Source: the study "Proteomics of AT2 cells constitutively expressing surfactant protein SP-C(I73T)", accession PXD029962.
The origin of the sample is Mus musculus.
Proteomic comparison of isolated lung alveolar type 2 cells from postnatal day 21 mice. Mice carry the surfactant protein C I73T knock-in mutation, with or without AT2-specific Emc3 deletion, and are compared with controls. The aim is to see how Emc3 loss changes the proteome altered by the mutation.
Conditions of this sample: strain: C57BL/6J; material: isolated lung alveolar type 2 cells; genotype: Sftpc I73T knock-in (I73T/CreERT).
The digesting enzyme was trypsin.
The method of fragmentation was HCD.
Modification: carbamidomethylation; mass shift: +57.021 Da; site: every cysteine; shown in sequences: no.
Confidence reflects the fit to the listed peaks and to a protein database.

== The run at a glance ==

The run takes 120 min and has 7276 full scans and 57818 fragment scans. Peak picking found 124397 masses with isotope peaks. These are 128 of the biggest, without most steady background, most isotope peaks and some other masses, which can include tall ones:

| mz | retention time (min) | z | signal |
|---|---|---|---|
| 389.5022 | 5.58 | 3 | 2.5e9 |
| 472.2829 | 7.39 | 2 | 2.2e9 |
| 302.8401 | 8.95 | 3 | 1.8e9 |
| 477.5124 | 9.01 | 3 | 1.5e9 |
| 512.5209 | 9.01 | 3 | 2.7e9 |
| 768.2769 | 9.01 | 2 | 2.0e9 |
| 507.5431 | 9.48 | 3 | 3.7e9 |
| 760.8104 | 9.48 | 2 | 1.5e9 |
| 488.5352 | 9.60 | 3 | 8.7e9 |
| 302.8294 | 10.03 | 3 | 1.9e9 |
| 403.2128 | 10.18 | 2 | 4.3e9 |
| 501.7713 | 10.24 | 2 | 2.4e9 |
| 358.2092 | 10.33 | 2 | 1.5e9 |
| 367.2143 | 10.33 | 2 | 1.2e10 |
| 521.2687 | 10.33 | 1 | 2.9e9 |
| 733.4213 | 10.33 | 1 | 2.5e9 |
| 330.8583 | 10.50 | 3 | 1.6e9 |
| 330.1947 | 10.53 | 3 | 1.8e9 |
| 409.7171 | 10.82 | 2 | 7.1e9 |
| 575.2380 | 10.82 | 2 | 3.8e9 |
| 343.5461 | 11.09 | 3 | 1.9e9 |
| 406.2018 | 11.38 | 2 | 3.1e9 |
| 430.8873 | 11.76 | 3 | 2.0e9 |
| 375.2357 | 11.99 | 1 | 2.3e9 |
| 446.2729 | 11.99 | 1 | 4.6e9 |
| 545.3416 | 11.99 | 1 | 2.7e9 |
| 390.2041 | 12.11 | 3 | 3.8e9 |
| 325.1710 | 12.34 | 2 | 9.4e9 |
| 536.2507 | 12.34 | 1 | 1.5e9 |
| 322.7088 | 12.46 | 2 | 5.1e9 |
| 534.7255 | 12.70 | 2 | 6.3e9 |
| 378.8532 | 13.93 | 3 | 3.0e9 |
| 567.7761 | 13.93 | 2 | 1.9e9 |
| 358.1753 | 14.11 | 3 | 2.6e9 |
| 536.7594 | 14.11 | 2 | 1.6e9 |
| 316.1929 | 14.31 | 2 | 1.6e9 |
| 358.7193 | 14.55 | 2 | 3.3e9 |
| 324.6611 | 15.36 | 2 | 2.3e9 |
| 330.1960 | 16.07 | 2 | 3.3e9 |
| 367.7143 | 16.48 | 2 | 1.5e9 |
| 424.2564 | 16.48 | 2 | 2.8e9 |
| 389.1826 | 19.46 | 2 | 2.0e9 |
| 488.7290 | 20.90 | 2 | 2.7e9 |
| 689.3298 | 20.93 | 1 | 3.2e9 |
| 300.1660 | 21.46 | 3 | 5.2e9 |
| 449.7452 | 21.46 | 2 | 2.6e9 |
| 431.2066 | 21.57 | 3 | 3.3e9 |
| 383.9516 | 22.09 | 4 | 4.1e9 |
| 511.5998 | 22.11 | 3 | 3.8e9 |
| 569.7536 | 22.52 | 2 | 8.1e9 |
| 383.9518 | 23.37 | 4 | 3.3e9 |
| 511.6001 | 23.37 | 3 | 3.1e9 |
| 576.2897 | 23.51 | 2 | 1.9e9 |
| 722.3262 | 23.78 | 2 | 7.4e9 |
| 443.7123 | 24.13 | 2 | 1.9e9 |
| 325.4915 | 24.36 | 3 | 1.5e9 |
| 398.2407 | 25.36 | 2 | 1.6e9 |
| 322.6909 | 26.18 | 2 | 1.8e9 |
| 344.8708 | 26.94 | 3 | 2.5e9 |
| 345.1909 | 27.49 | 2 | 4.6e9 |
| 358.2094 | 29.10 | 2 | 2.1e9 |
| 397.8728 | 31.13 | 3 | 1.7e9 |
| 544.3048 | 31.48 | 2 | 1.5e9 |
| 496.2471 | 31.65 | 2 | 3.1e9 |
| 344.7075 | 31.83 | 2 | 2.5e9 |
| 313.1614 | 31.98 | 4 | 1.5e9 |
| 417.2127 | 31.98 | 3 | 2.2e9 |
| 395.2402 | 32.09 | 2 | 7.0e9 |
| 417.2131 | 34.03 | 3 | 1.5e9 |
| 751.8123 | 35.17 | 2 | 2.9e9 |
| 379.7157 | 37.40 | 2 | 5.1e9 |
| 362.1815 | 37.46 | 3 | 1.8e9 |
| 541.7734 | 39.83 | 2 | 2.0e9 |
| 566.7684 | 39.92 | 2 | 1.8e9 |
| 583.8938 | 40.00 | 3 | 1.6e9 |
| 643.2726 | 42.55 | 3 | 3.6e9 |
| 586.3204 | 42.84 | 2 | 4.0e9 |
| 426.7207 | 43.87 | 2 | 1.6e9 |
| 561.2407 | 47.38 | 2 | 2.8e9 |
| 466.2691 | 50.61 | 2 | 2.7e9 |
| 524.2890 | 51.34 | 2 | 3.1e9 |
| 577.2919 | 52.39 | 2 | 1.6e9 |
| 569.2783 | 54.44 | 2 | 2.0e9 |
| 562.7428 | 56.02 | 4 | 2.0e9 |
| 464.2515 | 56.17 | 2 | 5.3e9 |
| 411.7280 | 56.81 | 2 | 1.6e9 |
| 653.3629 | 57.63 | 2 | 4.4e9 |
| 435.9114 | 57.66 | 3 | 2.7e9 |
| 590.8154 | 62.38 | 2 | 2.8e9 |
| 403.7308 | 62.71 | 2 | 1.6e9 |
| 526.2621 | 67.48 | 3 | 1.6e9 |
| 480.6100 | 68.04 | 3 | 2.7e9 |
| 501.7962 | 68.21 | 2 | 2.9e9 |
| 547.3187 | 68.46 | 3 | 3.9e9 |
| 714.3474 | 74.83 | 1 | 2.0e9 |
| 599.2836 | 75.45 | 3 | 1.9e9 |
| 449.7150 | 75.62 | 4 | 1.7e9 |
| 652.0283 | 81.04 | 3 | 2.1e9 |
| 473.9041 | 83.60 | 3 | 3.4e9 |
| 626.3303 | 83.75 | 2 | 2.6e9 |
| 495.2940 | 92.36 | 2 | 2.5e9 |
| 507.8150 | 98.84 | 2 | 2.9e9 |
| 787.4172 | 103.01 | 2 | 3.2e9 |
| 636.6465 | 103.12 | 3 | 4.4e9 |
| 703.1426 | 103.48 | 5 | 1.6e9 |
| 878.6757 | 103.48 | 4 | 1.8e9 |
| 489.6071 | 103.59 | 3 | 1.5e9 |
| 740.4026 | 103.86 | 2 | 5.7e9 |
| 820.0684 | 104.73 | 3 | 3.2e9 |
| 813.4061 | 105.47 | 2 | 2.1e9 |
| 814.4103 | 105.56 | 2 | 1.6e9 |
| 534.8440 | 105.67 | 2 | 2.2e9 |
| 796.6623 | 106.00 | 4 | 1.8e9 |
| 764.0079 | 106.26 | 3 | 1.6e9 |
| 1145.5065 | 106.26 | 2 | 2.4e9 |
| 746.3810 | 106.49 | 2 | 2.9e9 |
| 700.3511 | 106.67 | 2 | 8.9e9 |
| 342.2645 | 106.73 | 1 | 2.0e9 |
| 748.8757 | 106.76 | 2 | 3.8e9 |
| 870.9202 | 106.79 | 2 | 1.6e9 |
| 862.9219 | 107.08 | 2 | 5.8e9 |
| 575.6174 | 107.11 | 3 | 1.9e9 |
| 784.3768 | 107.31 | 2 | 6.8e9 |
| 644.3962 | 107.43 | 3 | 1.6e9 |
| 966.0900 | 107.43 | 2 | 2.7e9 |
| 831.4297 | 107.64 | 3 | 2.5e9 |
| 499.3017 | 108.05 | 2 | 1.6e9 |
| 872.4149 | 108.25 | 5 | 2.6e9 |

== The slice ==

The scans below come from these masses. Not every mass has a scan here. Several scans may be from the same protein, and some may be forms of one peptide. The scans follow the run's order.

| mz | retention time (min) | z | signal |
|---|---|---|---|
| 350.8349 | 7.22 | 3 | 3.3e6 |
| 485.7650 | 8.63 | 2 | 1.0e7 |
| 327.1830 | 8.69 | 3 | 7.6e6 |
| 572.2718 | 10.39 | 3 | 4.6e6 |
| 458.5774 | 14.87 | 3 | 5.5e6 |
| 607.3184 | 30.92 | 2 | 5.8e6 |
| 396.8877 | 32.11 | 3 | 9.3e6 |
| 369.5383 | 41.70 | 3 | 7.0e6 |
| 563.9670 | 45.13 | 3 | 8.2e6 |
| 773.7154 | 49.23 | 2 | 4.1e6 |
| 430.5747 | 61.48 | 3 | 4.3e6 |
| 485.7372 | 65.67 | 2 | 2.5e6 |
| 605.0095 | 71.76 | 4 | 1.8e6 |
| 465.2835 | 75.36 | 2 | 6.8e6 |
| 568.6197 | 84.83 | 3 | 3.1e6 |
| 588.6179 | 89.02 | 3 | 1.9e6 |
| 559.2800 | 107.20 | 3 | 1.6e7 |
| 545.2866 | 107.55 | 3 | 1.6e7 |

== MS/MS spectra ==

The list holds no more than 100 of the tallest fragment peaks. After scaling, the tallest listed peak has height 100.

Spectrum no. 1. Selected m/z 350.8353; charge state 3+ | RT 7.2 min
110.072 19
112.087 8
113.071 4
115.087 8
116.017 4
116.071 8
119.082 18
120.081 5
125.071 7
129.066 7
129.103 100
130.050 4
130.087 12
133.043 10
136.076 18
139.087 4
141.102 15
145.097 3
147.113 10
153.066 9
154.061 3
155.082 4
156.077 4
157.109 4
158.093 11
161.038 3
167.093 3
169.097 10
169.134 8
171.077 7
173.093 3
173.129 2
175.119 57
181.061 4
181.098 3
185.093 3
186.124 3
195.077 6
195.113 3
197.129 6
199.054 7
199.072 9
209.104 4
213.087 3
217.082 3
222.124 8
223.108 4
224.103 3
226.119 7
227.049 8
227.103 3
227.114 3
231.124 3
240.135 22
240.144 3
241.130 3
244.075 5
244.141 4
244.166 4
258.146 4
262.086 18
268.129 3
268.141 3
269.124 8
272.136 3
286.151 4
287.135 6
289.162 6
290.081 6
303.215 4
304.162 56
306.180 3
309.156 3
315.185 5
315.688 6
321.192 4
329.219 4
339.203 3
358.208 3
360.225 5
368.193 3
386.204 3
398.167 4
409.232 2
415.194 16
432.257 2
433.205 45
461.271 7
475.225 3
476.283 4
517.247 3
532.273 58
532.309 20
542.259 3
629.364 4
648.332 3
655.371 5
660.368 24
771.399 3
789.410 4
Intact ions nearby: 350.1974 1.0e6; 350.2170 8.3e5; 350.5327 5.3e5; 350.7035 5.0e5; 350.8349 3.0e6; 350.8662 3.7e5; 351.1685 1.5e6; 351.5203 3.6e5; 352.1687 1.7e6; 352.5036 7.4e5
First choice: TCEKVEER
Certainty: 0.99
Peaks accounted for: 175.119 (y_1); 304.162 (y_2); 433.205 (y_3); 532.273 (y_4); 660.368 (y_5); 789.410 (y_6); 475.225 (y_7 2+); 262.086 (b_2); 157.109 (y_1-H2O); 158.093 (y_1-NH3); 286.151 (y_2-H2O); 287.135 (y_2-NH3); 415.194 (y_3-H2O); 771.399 (y_6-H2O); 386.204 (y_6-H2O 2+); 244.075 (b_2-H2O); 517.247 (int CEKV); 112.087 (R-NH3 immonium); 133.043 (C(cam) immonium)

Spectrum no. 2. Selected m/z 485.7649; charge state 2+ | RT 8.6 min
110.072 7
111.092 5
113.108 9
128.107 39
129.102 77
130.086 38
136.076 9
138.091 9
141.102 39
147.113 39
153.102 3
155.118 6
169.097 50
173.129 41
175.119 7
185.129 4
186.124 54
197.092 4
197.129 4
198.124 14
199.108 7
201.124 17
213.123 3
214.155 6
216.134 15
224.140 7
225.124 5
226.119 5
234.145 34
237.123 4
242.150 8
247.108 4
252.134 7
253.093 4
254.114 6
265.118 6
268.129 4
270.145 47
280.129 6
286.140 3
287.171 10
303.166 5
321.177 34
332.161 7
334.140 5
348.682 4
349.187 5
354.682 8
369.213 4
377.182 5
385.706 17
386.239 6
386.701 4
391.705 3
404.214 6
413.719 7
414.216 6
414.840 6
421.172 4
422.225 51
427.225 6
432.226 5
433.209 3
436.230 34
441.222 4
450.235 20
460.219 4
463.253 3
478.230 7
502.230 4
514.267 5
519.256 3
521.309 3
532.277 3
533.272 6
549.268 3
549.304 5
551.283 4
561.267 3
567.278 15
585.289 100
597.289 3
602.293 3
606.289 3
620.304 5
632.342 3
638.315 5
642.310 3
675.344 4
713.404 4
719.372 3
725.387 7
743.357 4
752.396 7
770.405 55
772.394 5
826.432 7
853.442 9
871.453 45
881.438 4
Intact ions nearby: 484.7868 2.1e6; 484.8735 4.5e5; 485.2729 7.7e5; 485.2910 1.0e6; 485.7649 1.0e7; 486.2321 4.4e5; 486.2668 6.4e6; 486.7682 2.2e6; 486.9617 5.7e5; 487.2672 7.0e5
First choice: VASKYTSSK
Certainty: 0.50
Lower-ranked matches: AVSKYTSSK 0.25
The peaks leave doubt about the order of one residue pair.
Peaks accounted for, assuming the first: 147.113 (y_1); 234.145 (y_2); 321.177 (y_3); 422.225 (y_4); 585.289 (y_5); 871.453 (y_8); 436.230 (y_8 2+); 386.239 (b_4); 549.304 (b_5); 129.102 (y_1-H2O); 130.086 (y_1-NH3); 216.134 (y_2-H2O); 303.166 (y_3-H2O); 404.214 (y_4-H2O); 567.278 (y_5-H2O); 348.682 (y_6-NH3 2+); 391.705 (y_7-H2O 2+); 853.442 (y_8-H2O); 427.225 (y_8-H2O 2+); 153.102 (b_2-H2O); 369.213 (b_4-NH3); 532.277 (b_5-NH3); 632.342 (b_6-H2O); 719.372 (b_7-H2O); 521.309 (a_5); 287.171 (int ASK); 450.235 (int ASKY); 136.076 (Y immonium)

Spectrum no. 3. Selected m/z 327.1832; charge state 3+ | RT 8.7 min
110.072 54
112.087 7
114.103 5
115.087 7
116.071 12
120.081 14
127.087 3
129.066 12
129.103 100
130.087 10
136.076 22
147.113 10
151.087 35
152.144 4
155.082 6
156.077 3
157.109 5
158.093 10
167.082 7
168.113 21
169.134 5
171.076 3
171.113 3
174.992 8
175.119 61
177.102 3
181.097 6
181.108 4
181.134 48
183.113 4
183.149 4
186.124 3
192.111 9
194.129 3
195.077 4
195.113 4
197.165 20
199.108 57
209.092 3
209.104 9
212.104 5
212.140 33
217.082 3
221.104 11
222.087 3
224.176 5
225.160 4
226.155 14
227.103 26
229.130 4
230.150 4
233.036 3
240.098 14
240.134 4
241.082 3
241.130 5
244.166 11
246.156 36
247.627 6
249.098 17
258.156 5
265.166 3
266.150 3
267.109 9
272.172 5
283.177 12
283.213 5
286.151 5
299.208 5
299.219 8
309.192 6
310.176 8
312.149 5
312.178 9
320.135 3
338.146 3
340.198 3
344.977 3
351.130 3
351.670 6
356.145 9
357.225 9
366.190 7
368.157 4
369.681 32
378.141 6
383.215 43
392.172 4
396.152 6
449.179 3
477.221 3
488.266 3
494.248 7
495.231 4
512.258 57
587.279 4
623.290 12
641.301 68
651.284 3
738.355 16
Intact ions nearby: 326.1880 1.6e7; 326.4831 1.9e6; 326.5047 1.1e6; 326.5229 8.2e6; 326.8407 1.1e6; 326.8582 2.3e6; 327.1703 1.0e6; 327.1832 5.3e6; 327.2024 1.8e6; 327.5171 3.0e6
First choice: KLPEEHAR
Certainty: 0.99
Peaks accounted for: 175.119 (y_1); 246.156 (y_2); 383.215 (y_3); 192.111 (y_3 2+); 512.258 (y_4); 641.301 (y_5); 738.355 (y_6); 369.681 (y_6 2+); 157.109 (y_1-H2O); 158.093 (y_1-NH3); 229.130 (y_2-NH3); 366.190 (y_3-NH3); 494.248 (y_4-H2O); 495.231 (y_4-NH3); 247.627 (y_4-H2O 2+); 623.290 (y_5-H2O); 312.149 (y_5-H2O 2+); 224.176 (b_2-H2O); 225.160 (b_2-NH3); 320.135 (int EHA-H2O); 338.146 (int EHA); 356.145 (int PEE); 378.141 (int EEH-H2O); 396.152 (int EEH); 110.072 (H immonium); 112.087 (R-NH3 immonium)

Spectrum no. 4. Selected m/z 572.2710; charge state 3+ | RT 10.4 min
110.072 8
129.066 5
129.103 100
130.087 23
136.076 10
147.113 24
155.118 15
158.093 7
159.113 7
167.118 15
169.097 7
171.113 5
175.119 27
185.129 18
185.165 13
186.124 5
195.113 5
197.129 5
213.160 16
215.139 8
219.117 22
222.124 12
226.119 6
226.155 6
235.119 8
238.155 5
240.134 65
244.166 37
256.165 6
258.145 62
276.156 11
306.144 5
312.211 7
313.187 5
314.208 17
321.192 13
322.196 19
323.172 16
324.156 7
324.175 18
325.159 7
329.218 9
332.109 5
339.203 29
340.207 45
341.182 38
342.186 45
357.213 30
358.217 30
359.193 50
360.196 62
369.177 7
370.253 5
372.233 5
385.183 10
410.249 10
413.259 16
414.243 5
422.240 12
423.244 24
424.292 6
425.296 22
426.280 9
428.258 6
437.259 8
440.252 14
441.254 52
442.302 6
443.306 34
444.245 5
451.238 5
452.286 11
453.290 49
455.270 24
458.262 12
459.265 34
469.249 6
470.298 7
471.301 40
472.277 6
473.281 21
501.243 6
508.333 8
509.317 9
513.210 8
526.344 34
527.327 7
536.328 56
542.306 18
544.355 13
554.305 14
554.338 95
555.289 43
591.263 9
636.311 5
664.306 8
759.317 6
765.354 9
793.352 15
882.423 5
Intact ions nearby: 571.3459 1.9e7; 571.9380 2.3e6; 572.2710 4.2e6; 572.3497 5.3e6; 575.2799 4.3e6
First choice: SRAEGYEKTDDVSEK as its M+1 isotope
Certainty: 0.65
Peaks accounted for: 147.113 (y_1); 276.156 (y_2); 158.093 (b_3 2+); 501.243 (b_5); 664.306 (b_6); 793.352 (b_7); 129.103 (y_1-H2O); 130.087 (y_1-NH3); 258.145 (y_2-H2O); 444.245 (y_4-H2O); 636.311 (a_6); 765.354 (a_7); 136.076 (Y immonium)

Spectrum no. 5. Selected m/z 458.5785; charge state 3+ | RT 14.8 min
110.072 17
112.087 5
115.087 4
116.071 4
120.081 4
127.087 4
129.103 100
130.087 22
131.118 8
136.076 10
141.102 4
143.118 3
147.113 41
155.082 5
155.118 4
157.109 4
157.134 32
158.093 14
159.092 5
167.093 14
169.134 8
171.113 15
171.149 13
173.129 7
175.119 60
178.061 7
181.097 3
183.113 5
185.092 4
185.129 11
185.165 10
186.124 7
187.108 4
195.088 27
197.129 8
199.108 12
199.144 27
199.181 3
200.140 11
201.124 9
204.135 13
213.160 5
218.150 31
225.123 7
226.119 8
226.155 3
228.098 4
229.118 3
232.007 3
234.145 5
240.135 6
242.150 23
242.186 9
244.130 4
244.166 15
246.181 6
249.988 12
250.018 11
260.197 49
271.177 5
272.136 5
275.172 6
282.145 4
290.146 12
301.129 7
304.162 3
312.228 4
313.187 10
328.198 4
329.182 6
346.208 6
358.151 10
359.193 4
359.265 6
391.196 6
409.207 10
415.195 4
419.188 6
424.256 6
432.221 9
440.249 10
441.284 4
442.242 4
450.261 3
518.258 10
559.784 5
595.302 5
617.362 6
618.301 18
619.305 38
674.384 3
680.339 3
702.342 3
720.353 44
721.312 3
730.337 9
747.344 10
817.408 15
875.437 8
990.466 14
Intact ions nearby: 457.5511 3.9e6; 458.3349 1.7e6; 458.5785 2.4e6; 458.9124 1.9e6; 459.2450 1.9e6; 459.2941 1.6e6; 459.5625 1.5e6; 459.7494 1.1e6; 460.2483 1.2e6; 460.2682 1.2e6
First choice: ALAKDKEWQER
Certainty: 0.99
Peaks accounted for: 175.119 (y_1); 304.162 (y_2); 432.221 (y_3); 618.301 (y_4); 747.344 (y_5); 875.437 (y_6); 990.466 (y_7); 559.784 (y_8 2+); 595.302 (y_9 2+); 185.129 (b_2); 157.109 (y_1-H2O); 158.093 (y_1-NH3); 415.195 (y_3-NH3); 157.134 (a_2); 112.087 (R-NH3 immonium); 159.092 (W immonium)

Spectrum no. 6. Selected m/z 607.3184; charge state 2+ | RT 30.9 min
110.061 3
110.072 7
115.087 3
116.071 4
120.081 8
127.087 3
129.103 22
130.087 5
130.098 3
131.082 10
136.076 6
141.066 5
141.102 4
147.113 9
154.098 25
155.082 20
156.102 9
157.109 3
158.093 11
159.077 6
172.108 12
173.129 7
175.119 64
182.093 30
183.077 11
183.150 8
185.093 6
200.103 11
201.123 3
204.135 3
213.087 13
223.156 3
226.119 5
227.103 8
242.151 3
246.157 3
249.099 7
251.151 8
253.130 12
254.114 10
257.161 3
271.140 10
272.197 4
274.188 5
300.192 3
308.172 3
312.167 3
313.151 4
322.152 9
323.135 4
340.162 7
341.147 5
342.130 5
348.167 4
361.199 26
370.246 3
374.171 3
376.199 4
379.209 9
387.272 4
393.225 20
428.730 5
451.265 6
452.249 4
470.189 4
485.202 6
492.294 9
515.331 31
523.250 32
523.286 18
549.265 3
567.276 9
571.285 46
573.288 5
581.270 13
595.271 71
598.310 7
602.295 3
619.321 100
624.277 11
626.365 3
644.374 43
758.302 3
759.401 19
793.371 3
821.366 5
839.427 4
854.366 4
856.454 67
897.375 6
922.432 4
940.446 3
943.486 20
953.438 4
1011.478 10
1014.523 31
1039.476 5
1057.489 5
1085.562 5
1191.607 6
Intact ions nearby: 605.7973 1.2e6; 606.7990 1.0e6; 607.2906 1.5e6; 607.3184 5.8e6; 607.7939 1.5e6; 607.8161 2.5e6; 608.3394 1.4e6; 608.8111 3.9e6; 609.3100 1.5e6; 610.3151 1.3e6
First choice: QAASPDEGALVR
Certainty: 0.90
Peaks accounted for: 175.119 (y_1); 274.188 (y_2); 387.272 (y_3); 515.331 (y_5); 644.374 (y_6); 759.401 (y_7); 856.454 (y_8); 428.730 (y_8 2+); 943.486 (y_9); 1014.523 (y_10); 1085.562 (y_11); 200.103 (b_2); 271.140 (b_3); 940.446 (b_10); 157.109 (y_1-H2O); 158.093 (y_1-NH3); 257.161 (y_2-NH3); 370.246 (y_3-NH3); 626.365 (y_6-H2O); 839.427 (y_8-NH3); 182.093 (b_2-H2O); 183.077 (b_2-NH3); 253.130 (b_3-H2O); 254.114 (b_3-NH3); 340.162 (b_4-H2O); 341.147 (b_4-NH3); 922.432 (b_10-H2O); 172.108 (a_2); 598.310 (precursor-H2O 2+); 242.151 (int GAL); 342.130 (int PDE); 470.189 (int PDEGA)

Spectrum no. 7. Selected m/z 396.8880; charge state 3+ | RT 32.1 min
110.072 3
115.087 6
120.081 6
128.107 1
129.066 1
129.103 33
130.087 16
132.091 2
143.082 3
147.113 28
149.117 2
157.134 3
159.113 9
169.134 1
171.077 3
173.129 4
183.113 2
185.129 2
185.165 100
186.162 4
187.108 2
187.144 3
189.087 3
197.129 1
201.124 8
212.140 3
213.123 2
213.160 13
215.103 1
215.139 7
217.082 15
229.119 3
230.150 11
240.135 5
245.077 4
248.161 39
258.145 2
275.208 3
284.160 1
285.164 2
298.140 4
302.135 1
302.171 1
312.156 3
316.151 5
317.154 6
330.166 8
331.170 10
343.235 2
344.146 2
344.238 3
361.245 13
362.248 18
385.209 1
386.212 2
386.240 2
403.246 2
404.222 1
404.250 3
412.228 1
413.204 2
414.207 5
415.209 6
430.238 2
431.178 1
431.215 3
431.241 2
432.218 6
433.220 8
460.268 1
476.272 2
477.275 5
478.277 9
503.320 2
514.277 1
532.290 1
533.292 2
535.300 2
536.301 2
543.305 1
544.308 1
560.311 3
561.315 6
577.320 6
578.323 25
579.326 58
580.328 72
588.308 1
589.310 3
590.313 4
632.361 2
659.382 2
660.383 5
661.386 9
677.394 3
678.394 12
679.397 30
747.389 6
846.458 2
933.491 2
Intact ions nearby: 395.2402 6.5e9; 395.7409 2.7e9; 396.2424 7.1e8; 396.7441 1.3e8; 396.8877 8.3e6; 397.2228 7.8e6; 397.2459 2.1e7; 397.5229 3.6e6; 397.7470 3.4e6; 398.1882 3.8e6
First choice: AALSVDEVEKK
Certainty: 0.90
Peaks accounted for: 147.113 (y_1); 275.208 (y_2); 404.250 (y_3); 503.320 (y_4); 632.361 (y_5); 747.389 (y_6); 846.458 (y_7); 933.491 (y_8); 143.082 (b_2); 129.103 (y_1-H2O); 130.087 (y_1-NH3); 386.240 (y_3-H2O); 115.087 (a_2)

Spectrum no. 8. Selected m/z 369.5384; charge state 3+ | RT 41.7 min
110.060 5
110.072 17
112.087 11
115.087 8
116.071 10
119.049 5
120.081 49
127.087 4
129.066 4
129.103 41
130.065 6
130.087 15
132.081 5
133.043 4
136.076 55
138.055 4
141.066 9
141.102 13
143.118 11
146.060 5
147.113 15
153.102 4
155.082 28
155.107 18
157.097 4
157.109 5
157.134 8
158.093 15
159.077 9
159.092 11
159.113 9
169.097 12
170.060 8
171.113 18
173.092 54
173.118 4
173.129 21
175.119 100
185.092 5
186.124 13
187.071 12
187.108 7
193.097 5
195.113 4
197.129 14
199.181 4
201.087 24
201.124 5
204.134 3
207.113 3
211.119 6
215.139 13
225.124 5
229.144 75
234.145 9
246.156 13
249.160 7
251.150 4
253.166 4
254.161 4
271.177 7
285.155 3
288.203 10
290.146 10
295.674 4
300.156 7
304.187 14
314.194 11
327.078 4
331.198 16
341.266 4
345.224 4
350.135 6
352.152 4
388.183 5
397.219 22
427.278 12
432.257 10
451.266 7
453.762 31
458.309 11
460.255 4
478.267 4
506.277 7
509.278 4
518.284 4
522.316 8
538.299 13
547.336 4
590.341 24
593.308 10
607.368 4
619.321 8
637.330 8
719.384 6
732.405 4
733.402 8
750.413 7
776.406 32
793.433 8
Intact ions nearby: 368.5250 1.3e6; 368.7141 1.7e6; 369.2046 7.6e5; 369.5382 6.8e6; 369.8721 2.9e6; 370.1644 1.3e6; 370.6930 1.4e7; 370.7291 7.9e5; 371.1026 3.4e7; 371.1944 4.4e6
First choice: AELGEYIRR
Certainty: 0.99
Peaks accounted for: 175.119 (y_1); 607.368 (y_4); 304.187 (y_4 2+); 793.433 (y_6); 397.219 (y_6 2+); 453.762 (y_7 2+); 518.284 (y_8 2+); 201.087 (b_2); 157.109 (y_1-H2O); 158.093 (y_1-NH3); 314.194 (y_2-NH3); 427.278 (y_3-NH3); 590.341 (y_4-NH3); 295.674 (y_4-NH3 2+); 719.384 (y_5-NH3); 776.406 (y_6-NH3); 509.278 (y_8-H2O 2+); 173.092 (a_2); 300.156 (int ELG); 350.135 (int GEY); 112.087 (R-NH3 immonium); 136.076 (Y immonium)

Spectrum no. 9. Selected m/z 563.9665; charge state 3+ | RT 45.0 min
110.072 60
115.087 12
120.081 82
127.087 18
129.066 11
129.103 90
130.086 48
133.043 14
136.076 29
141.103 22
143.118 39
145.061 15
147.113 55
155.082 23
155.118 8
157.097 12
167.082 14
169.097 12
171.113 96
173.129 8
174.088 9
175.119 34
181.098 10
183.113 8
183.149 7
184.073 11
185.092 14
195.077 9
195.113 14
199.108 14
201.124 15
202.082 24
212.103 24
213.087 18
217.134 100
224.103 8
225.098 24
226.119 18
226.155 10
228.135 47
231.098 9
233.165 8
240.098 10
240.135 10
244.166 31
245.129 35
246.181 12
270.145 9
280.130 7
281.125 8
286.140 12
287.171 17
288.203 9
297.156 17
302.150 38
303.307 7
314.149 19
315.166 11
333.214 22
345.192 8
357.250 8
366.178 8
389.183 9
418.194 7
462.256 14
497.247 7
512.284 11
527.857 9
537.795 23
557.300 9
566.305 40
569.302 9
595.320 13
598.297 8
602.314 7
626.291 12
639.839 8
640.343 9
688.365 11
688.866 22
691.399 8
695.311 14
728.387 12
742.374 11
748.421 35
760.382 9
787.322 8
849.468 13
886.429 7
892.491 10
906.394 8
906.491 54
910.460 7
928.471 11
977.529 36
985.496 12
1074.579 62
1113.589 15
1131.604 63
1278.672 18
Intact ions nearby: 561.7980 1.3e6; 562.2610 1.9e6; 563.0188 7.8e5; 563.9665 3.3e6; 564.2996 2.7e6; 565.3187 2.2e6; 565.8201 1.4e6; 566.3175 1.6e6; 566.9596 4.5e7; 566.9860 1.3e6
First choice: LGGSPFGPAGTGKTESVK
Certainty: 0.99
Peaks accounted for: 147.113 (y_1); 246.181 (y_2); 333.214 (y_3); 462.256 (y_4); 691.399 (y_6); 748.421 (y_7); 849.468 (y_8); 906.491 (y_9); 977.529 (y_10); 1074.579 (y_11); 537.795 (y_11 2+); 1131.604 (y_12); 566.305 (y_12 2+); 1278.672 (y_13); 639.839 (y_13 2+); 688.365 (y_14 2+); 171.113 (b_2); 228.135 (b_3); 315.166 (b_4); 129.103 (y_1-H2O); 130.086 (y_1-NH3); 1113.589 (y_12-H2O); 557.300 (y_12-H2O 2+); 297.156 (b_4-H2O); 598.297 (b_7-H2O); 143.118 (a_2); 287.171 (a_4); 127.087 (int GP-CO); 129.066 (int AG); 141.103 (int PA-CO); 145.061 (int GS); 155.082 (int GP); 157.097 (int SP-CO); 167.082 (int SP-H2O); 169.097 (int PA); 184.073 (int GGS-H2O); 185.092 (int SP); 202.082 (int GGS); 213.087 (int TE-H2O); 217.134 (int PF-CO); 226.119 (int GPA); 231.098 (int TE); 245.129 (int PF); 302.150 (int PFG); 389.183 (int GSPF); 512.284 (int PAGTGK); 120.081 (F immonium); 640.343 (y_13 2+ 13C)

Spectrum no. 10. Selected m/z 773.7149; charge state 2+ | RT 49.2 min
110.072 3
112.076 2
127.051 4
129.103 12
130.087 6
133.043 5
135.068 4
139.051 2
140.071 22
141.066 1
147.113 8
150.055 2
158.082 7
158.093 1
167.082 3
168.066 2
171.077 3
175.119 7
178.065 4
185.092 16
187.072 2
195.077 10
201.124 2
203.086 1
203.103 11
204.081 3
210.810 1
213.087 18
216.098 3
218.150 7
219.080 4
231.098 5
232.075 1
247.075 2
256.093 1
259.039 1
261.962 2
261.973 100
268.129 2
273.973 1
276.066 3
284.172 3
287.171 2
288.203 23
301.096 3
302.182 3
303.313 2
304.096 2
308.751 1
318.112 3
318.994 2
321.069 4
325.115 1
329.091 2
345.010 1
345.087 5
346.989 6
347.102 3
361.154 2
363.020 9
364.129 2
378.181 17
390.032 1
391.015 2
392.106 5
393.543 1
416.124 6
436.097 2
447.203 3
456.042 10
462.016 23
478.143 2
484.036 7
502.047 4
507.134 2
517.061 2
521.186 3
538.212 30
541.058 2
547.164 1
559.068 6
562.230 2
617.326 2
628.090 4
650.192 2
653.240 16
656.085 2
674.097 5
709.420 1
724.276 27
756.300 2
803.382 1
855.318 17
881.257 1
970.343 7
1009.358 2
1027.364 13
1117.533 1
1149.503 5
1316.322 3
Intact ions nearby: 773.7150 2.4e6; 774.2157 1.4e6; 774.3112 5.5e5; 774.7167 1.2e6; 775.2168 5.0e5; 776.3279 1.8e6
First choice: no confident match

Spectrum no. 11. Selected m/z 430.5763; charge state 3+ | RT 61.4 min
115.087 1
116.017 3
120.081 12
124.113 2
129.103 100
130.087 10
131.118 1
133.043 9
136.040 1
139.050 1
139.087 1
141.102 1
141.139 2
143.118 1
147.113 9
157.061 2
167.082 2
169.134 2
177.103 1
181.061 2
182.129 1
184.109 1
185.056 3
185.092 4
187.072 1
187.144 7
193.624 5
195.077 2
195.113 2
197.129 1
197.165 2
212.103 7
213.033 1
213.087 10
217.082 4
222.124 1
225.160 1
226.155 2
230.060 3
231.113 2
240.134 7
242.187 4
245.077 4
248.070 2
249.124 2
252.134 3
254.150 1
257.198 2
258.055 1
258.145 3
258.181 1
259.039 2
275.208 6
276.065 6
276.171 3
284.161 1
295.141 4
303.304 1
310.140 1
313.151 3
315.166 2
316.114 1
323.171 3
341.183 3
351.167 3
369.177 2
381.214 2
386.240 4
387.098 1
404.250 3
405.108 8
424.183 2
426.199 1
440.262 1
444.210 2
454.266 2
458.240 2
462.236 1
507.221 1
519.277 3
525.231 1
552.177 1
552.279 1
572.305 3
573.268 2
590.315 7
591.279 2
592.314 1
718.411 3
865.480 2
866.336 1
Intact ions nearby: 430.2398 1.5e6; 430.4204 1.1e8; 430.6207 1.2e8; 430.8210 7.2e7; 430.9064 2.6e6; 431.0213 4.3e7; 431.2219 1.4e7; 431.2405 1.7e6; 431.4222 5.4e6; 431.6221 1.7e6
First choice: not identified

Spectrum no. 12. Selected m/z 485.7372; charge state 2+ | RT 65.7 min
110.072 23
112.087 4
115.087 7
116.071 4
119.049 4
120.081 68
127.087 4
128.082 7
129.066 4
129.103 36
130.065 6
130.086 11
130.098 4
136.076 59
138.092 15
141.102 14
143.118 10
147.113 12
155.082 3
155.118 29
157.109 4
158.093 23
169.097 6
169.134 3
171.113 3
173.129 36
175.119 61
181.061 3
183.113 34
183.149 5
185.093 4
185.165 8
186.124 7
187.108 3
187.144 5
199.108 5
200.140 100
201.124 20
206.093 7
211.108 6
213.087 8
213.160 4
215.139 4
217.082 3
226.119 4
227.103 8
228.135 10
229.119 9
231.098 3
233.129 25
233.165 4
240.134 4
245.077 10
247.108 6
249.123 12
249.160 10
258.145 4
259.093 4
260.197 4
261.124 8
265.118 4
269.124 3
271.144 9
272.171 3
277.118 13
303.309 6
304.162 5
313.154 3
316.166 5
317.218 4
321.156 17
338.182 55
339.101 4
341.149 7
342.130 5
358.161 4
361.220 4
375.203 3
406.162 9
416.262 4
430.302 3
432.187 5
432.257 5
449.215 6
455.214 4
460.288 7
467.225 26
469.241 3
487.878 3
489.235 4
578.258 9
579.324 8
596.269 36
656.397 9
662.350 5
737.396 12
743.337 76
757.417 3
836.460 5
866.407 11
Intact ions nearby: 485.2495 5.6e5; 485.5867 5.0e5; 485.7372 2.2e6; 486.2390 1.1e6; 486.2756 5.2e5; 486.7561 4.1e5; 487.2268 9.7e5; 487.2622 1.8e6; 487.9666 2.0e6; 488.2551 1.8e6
First choice: NLFEEYR
Certainty: 0.98
Peaks accounted for: 175.119 (y_1); 338.182 (y_2); 467.225 (y_3); 596.269 (y_4); 743.337 (y_5); 228.135 (b_2); 375.203 (b_3); 157.109 (y_1-H2O); 158.093 (y_1-NH3); 321.156 (y_2-NH3); 449.215 (y_3-H2O); 578.258 (y_4-H2O); 211.108 (b_2-NH3); 200.140 (a_2); 231.098 (int EE-CO); 249.123 (int FE-CO); 259.093 (int EE); 277.118 (int FE); 406.162 (int FEE); 112.087 (R-NH3 immonium); 120.081 (F immonium); 136.076 (Y immonium)

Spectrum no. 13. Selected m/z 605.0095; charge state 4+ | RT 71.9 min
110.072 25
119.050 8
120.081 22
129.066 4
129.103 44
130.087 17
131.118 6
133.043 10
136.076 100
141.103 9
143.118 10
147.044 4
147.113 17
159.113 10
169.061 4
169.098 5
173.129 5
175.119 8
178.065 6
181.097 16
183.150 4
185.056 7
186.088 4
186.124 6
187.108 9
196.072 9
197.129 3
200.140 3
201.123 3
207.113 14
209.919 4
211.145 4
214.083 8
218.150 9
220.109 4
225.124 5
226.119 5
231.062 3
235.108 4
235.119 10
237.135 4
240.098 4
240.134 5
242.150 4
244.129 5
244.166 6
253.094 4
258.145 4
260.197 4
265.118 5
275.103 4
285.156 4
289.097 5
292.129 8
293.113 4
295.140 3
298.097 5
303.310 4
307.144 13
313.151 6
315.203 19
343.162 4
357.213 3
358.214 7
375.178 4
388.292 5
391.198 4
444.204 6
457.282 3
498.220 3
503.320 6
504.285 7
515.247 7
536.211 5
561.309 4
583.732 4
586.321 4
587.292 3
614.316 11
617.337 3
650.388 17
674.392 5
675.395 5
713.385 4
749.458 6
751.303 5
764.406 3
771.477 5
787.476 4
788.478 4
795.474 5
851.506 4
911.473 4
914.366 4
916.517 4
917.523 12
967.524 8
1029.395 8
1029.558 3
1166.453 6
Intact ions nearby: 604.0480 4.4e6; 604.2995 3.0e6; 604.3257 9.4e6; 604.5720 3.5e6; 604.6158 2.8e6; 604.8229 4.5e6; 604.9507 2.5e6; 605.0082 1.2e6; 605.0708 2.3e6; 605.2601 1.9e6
First choice: GSSVVAYEGQSWHDYCFHCK
Certainty: 0.90
Peaks accounted for: 147.113 (y_1); 307.144 (y_2); 444.204 (y_3); 751.303 (y_5); 914.366 (y_6); 1029.395 (y_7); 1166.453 (y_8); 583.732 (y_8 2+); 129.103 (y_1-H2O); 130.087 (y_1-NH3); 214.083 (b_3-H2O); 313.151 (b_4-H2O); 357.213 (int SVVA); 110.072 (H immonium); 120.081 (F immonium); 133.043 (C(cam) immonium); 136.076 (Y immonium)

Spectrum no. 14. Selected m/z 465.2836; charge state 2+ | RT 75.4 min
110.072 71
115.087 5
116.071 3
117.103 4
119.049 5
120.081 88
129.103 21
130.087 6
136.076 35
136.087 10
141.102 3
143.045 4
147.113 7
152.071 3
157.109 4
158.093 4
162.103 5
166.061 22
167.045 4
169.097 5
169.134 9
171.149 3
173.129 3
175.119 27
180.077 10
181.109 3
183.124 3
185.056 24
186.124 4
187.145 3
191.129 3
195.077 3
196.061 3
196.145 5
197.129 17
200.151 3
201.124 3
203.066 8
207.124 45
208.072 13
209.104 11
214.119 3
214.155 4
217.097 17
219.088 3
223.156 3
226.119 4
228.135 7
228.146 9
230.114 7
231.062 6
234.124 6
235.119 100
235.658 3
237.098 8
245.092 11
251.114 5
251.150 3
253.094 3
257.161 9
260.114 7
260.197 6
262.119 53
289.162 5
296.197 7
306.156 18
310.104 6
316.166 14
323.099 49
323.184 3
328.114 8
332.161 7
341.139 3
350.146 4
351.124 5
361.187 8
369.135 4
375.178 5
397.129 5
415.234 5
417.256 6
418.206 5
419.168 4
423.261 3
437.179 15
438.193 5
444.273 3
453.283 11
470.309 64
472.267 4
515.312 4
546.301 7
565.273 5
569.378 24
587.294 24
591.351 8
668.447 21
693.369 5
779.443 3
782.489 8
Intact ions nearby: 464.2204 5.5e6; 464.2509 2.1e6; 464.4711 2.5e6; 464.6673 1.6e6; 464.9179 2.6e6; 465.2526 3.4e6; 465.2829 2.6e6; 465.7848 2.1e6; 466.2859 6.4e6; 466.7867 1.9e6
First choice: FNVVPVVR
Certainty: 0.99
Peaks accounted for: 175.119 (y_1); 470.309 (y_4); 235.658 (y_4 2+); 569.378 (y_5); 668.447 (y_6); 782.489 (y_7); 262.119 (b_2); 361.187 (b_3); 157.109 (y_1-H2O); 158.093 (y_1-NH3); 257.161 (y_2-NH3); 453.283 (y_4-NH3); 245.092 (b_2-NH3); 234.124 (a_2); 296.197 (int VVP); 120.081 (F immonium)
Another precursor seems to contribute: RAPFDLFENRK [z=3] - 147.113 (y_1); 228.146 (b_2); 417.256 (y_3); 472.267 (b_4); 546.301 (y_4); 587.294 (b_5); 693.369 (y_5)

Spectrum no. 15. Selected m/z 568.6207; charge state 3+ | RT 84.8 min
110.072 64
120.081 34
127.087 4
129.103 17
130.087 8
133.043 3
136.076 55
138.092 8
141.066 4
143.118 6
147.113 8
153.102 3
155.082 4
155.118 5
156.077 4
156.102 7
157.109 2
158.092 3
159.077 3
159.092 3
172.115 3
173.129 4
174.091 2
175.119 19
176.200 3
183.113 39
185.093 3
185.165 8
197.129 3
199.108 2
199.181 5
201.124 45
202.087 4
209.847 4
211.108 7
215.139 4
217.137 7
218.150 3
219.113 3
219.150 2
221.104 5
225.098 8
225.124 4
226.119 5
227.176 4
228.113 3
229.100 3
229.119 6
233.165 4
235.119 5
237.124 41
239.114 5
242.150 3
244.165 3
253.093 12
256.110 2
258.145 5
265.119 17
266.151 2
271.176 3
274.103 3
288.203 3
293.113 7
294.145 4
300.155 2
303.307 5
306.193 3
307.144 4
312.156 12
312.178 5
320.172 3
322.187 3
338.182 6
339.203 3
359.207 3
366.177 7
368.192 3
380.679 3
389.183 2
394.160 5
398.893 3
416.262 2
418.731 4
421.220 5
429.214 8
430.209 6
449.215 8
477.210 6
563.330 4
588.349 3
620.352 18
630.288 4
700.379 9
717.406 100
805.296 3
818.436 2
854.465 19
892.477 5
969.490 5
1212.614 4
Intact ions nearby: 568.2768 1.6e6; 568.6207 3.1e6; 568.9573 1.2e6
First choice: EVTYELDHPGFQIR
Certainty: 0.99
Peaks accounted for: 175.119 (y_1); 288.203 (y_2); 416.262 (y_3); 563.330 (y_4); 620.352 (y_5); 717.406 (y_6); 359.207 (y_6 2+); 854.465 (y_7); 969.490 (y_8); 229.119 (b_2); 157.109 (y_1-H2O); 158.092 (y_1-NH3); 271.176 (y_2-NH3); 700.379 (y_6-NH3); 211.108 (b_2-H2O); 312.156 (b_3-H2O); 201.124 (a_2); 127.087 (int PG-CO); 155.082 (int PG); 225.098 (int DH-CO); 235.119 (int HP); 237.124 (int TY-CO); 242.150 (int QI); 253.093 (int DH); 265.119 (int TY); 293.113 (int YE); 366.177 (int LDH); 394.160 (int TYE); 430.209 (int PGFQ); 110.072 (H immonium); 120.081 (F immonium); 136.076 (Y immonium)

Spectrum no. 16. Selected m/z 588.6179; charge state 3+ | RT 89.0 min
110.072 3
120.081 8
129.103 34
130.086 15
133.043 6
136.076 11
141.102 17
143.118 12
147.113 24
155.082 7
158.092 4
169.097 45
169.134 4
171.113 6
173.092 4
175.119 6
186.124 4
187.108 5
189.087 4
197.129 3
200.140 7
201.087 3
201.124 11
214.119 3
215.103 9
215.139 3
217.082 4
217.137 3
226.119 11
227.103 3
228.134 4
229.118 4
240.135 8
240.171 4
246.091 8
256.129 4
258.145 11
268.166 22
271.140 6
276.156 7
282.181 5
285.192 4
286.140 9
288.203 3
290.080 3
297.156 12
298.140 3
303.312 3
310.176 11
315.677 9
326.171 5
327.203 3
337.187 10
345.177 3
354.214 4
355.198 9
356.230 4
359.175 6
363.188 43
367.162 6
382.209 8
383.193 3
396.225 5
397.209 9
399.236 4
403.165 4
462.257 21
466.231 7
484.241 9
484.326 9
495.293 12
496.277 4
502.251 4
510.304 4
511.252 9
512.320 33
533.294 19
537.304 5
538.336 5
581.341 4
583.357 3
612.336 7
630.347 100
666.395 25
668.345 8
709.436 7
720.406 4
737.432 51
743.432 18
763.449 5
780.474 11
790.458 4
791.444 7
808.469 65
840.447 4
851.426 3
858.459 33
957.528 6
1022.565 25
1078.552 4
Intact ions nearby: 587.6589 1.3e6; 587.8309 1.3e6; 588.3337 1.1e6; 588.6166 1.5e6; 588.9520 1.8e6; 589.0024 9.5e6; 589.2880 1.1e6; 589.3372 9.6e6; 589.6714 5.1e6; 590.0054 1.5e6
First choice: TKEYTACELMNIYK
Certainty: 0.90
Peaks accounted for: 147.113 (y_1); 310.176 (y_2); 537.304 (y_4); 668.345 (y_5); 129.103 (y_1-H2O); 130.086 (y_1-NH3); 133.043 (C(cam) immonium); 136.076 (Y immonium)
Another precursor seems to contribute: KGVNLPGAAVDLPAVSEK [z=3] - 186.124 (b_2); 276.156 (y_2); 285.192 (b_3); 363.188 (y_3); 399.236 (b_4); 462.257 (y_4); 512.320 (b_5); 533.294 (y_5); 630.347 (y_6); 666.395 (b_7); 737.432 (b_8); 743.432 (y_7); 808.469 (b_9); 858.459 (y_8); 957.528 (y_9); 1022.565 (b_11)

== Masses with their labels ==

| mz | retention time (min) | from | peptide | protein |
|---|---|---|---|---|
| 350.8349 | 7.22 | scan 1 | TCEKVEER | Dync1h1 |
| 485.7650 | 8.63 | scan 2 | VASKYTSSK (uncertain) | - |
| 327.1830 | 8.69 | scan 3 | KLPEEHAR | Prkci (or a close relative) |
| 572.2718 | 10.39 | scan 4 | SRAEGYEKTDDVSEK as its M+1 isotope (uncertain) | Atp8a1, if the peptide is right |
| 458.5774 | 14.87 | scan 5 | ALAKDKEWQER | Nipsnap3b |
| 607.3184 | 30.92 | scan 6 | QAASPDEGALVR | Atp8a1 |
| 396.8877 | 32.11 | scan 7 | AALSVDEVEKK | Eif4g1 |
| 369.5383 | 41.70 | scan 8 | AELGEYIRR | Dync1h1 |
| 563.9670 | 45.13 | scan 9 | LGGSPFGPAGTGKTESVK | Dync1h1 |
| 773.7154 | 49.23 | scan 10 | no label | - |
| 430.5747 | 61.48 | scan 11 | no label | - |
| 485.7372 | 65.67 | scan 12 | NLFEEYR | Cnot1 |
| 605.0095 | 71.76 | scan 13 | GSSVVAYEGQSWHDYCFHCK | Fhl1 |
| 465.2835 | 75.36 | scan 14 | FNVVPVVR | Mab21l4 |
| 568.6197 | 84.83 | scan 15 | EVTYELDHPGFQIR | Cnot1 |
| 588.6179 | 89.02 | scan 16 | TKEYTACELMNIYK | Farsb |
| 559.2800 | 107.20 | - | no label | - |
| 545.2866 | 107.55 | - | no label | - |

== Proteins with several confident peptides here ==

- Scans 1, 8 and 9: 3 peptides of Cytoplasmic dynein 1 heavy chain 1 (Dync1h1, Q9JHU4). These scans cover residues 789-796, 1898-1915 and 2510-2518 of its 4644 residues.
- Scans 12 and 15: 2 peptides of CCR4-NOT transcription complex subunit 1 (Cnot1, Q6ZQ08). These scans cover residues 356-369 and 893-899 of its 2375 residues.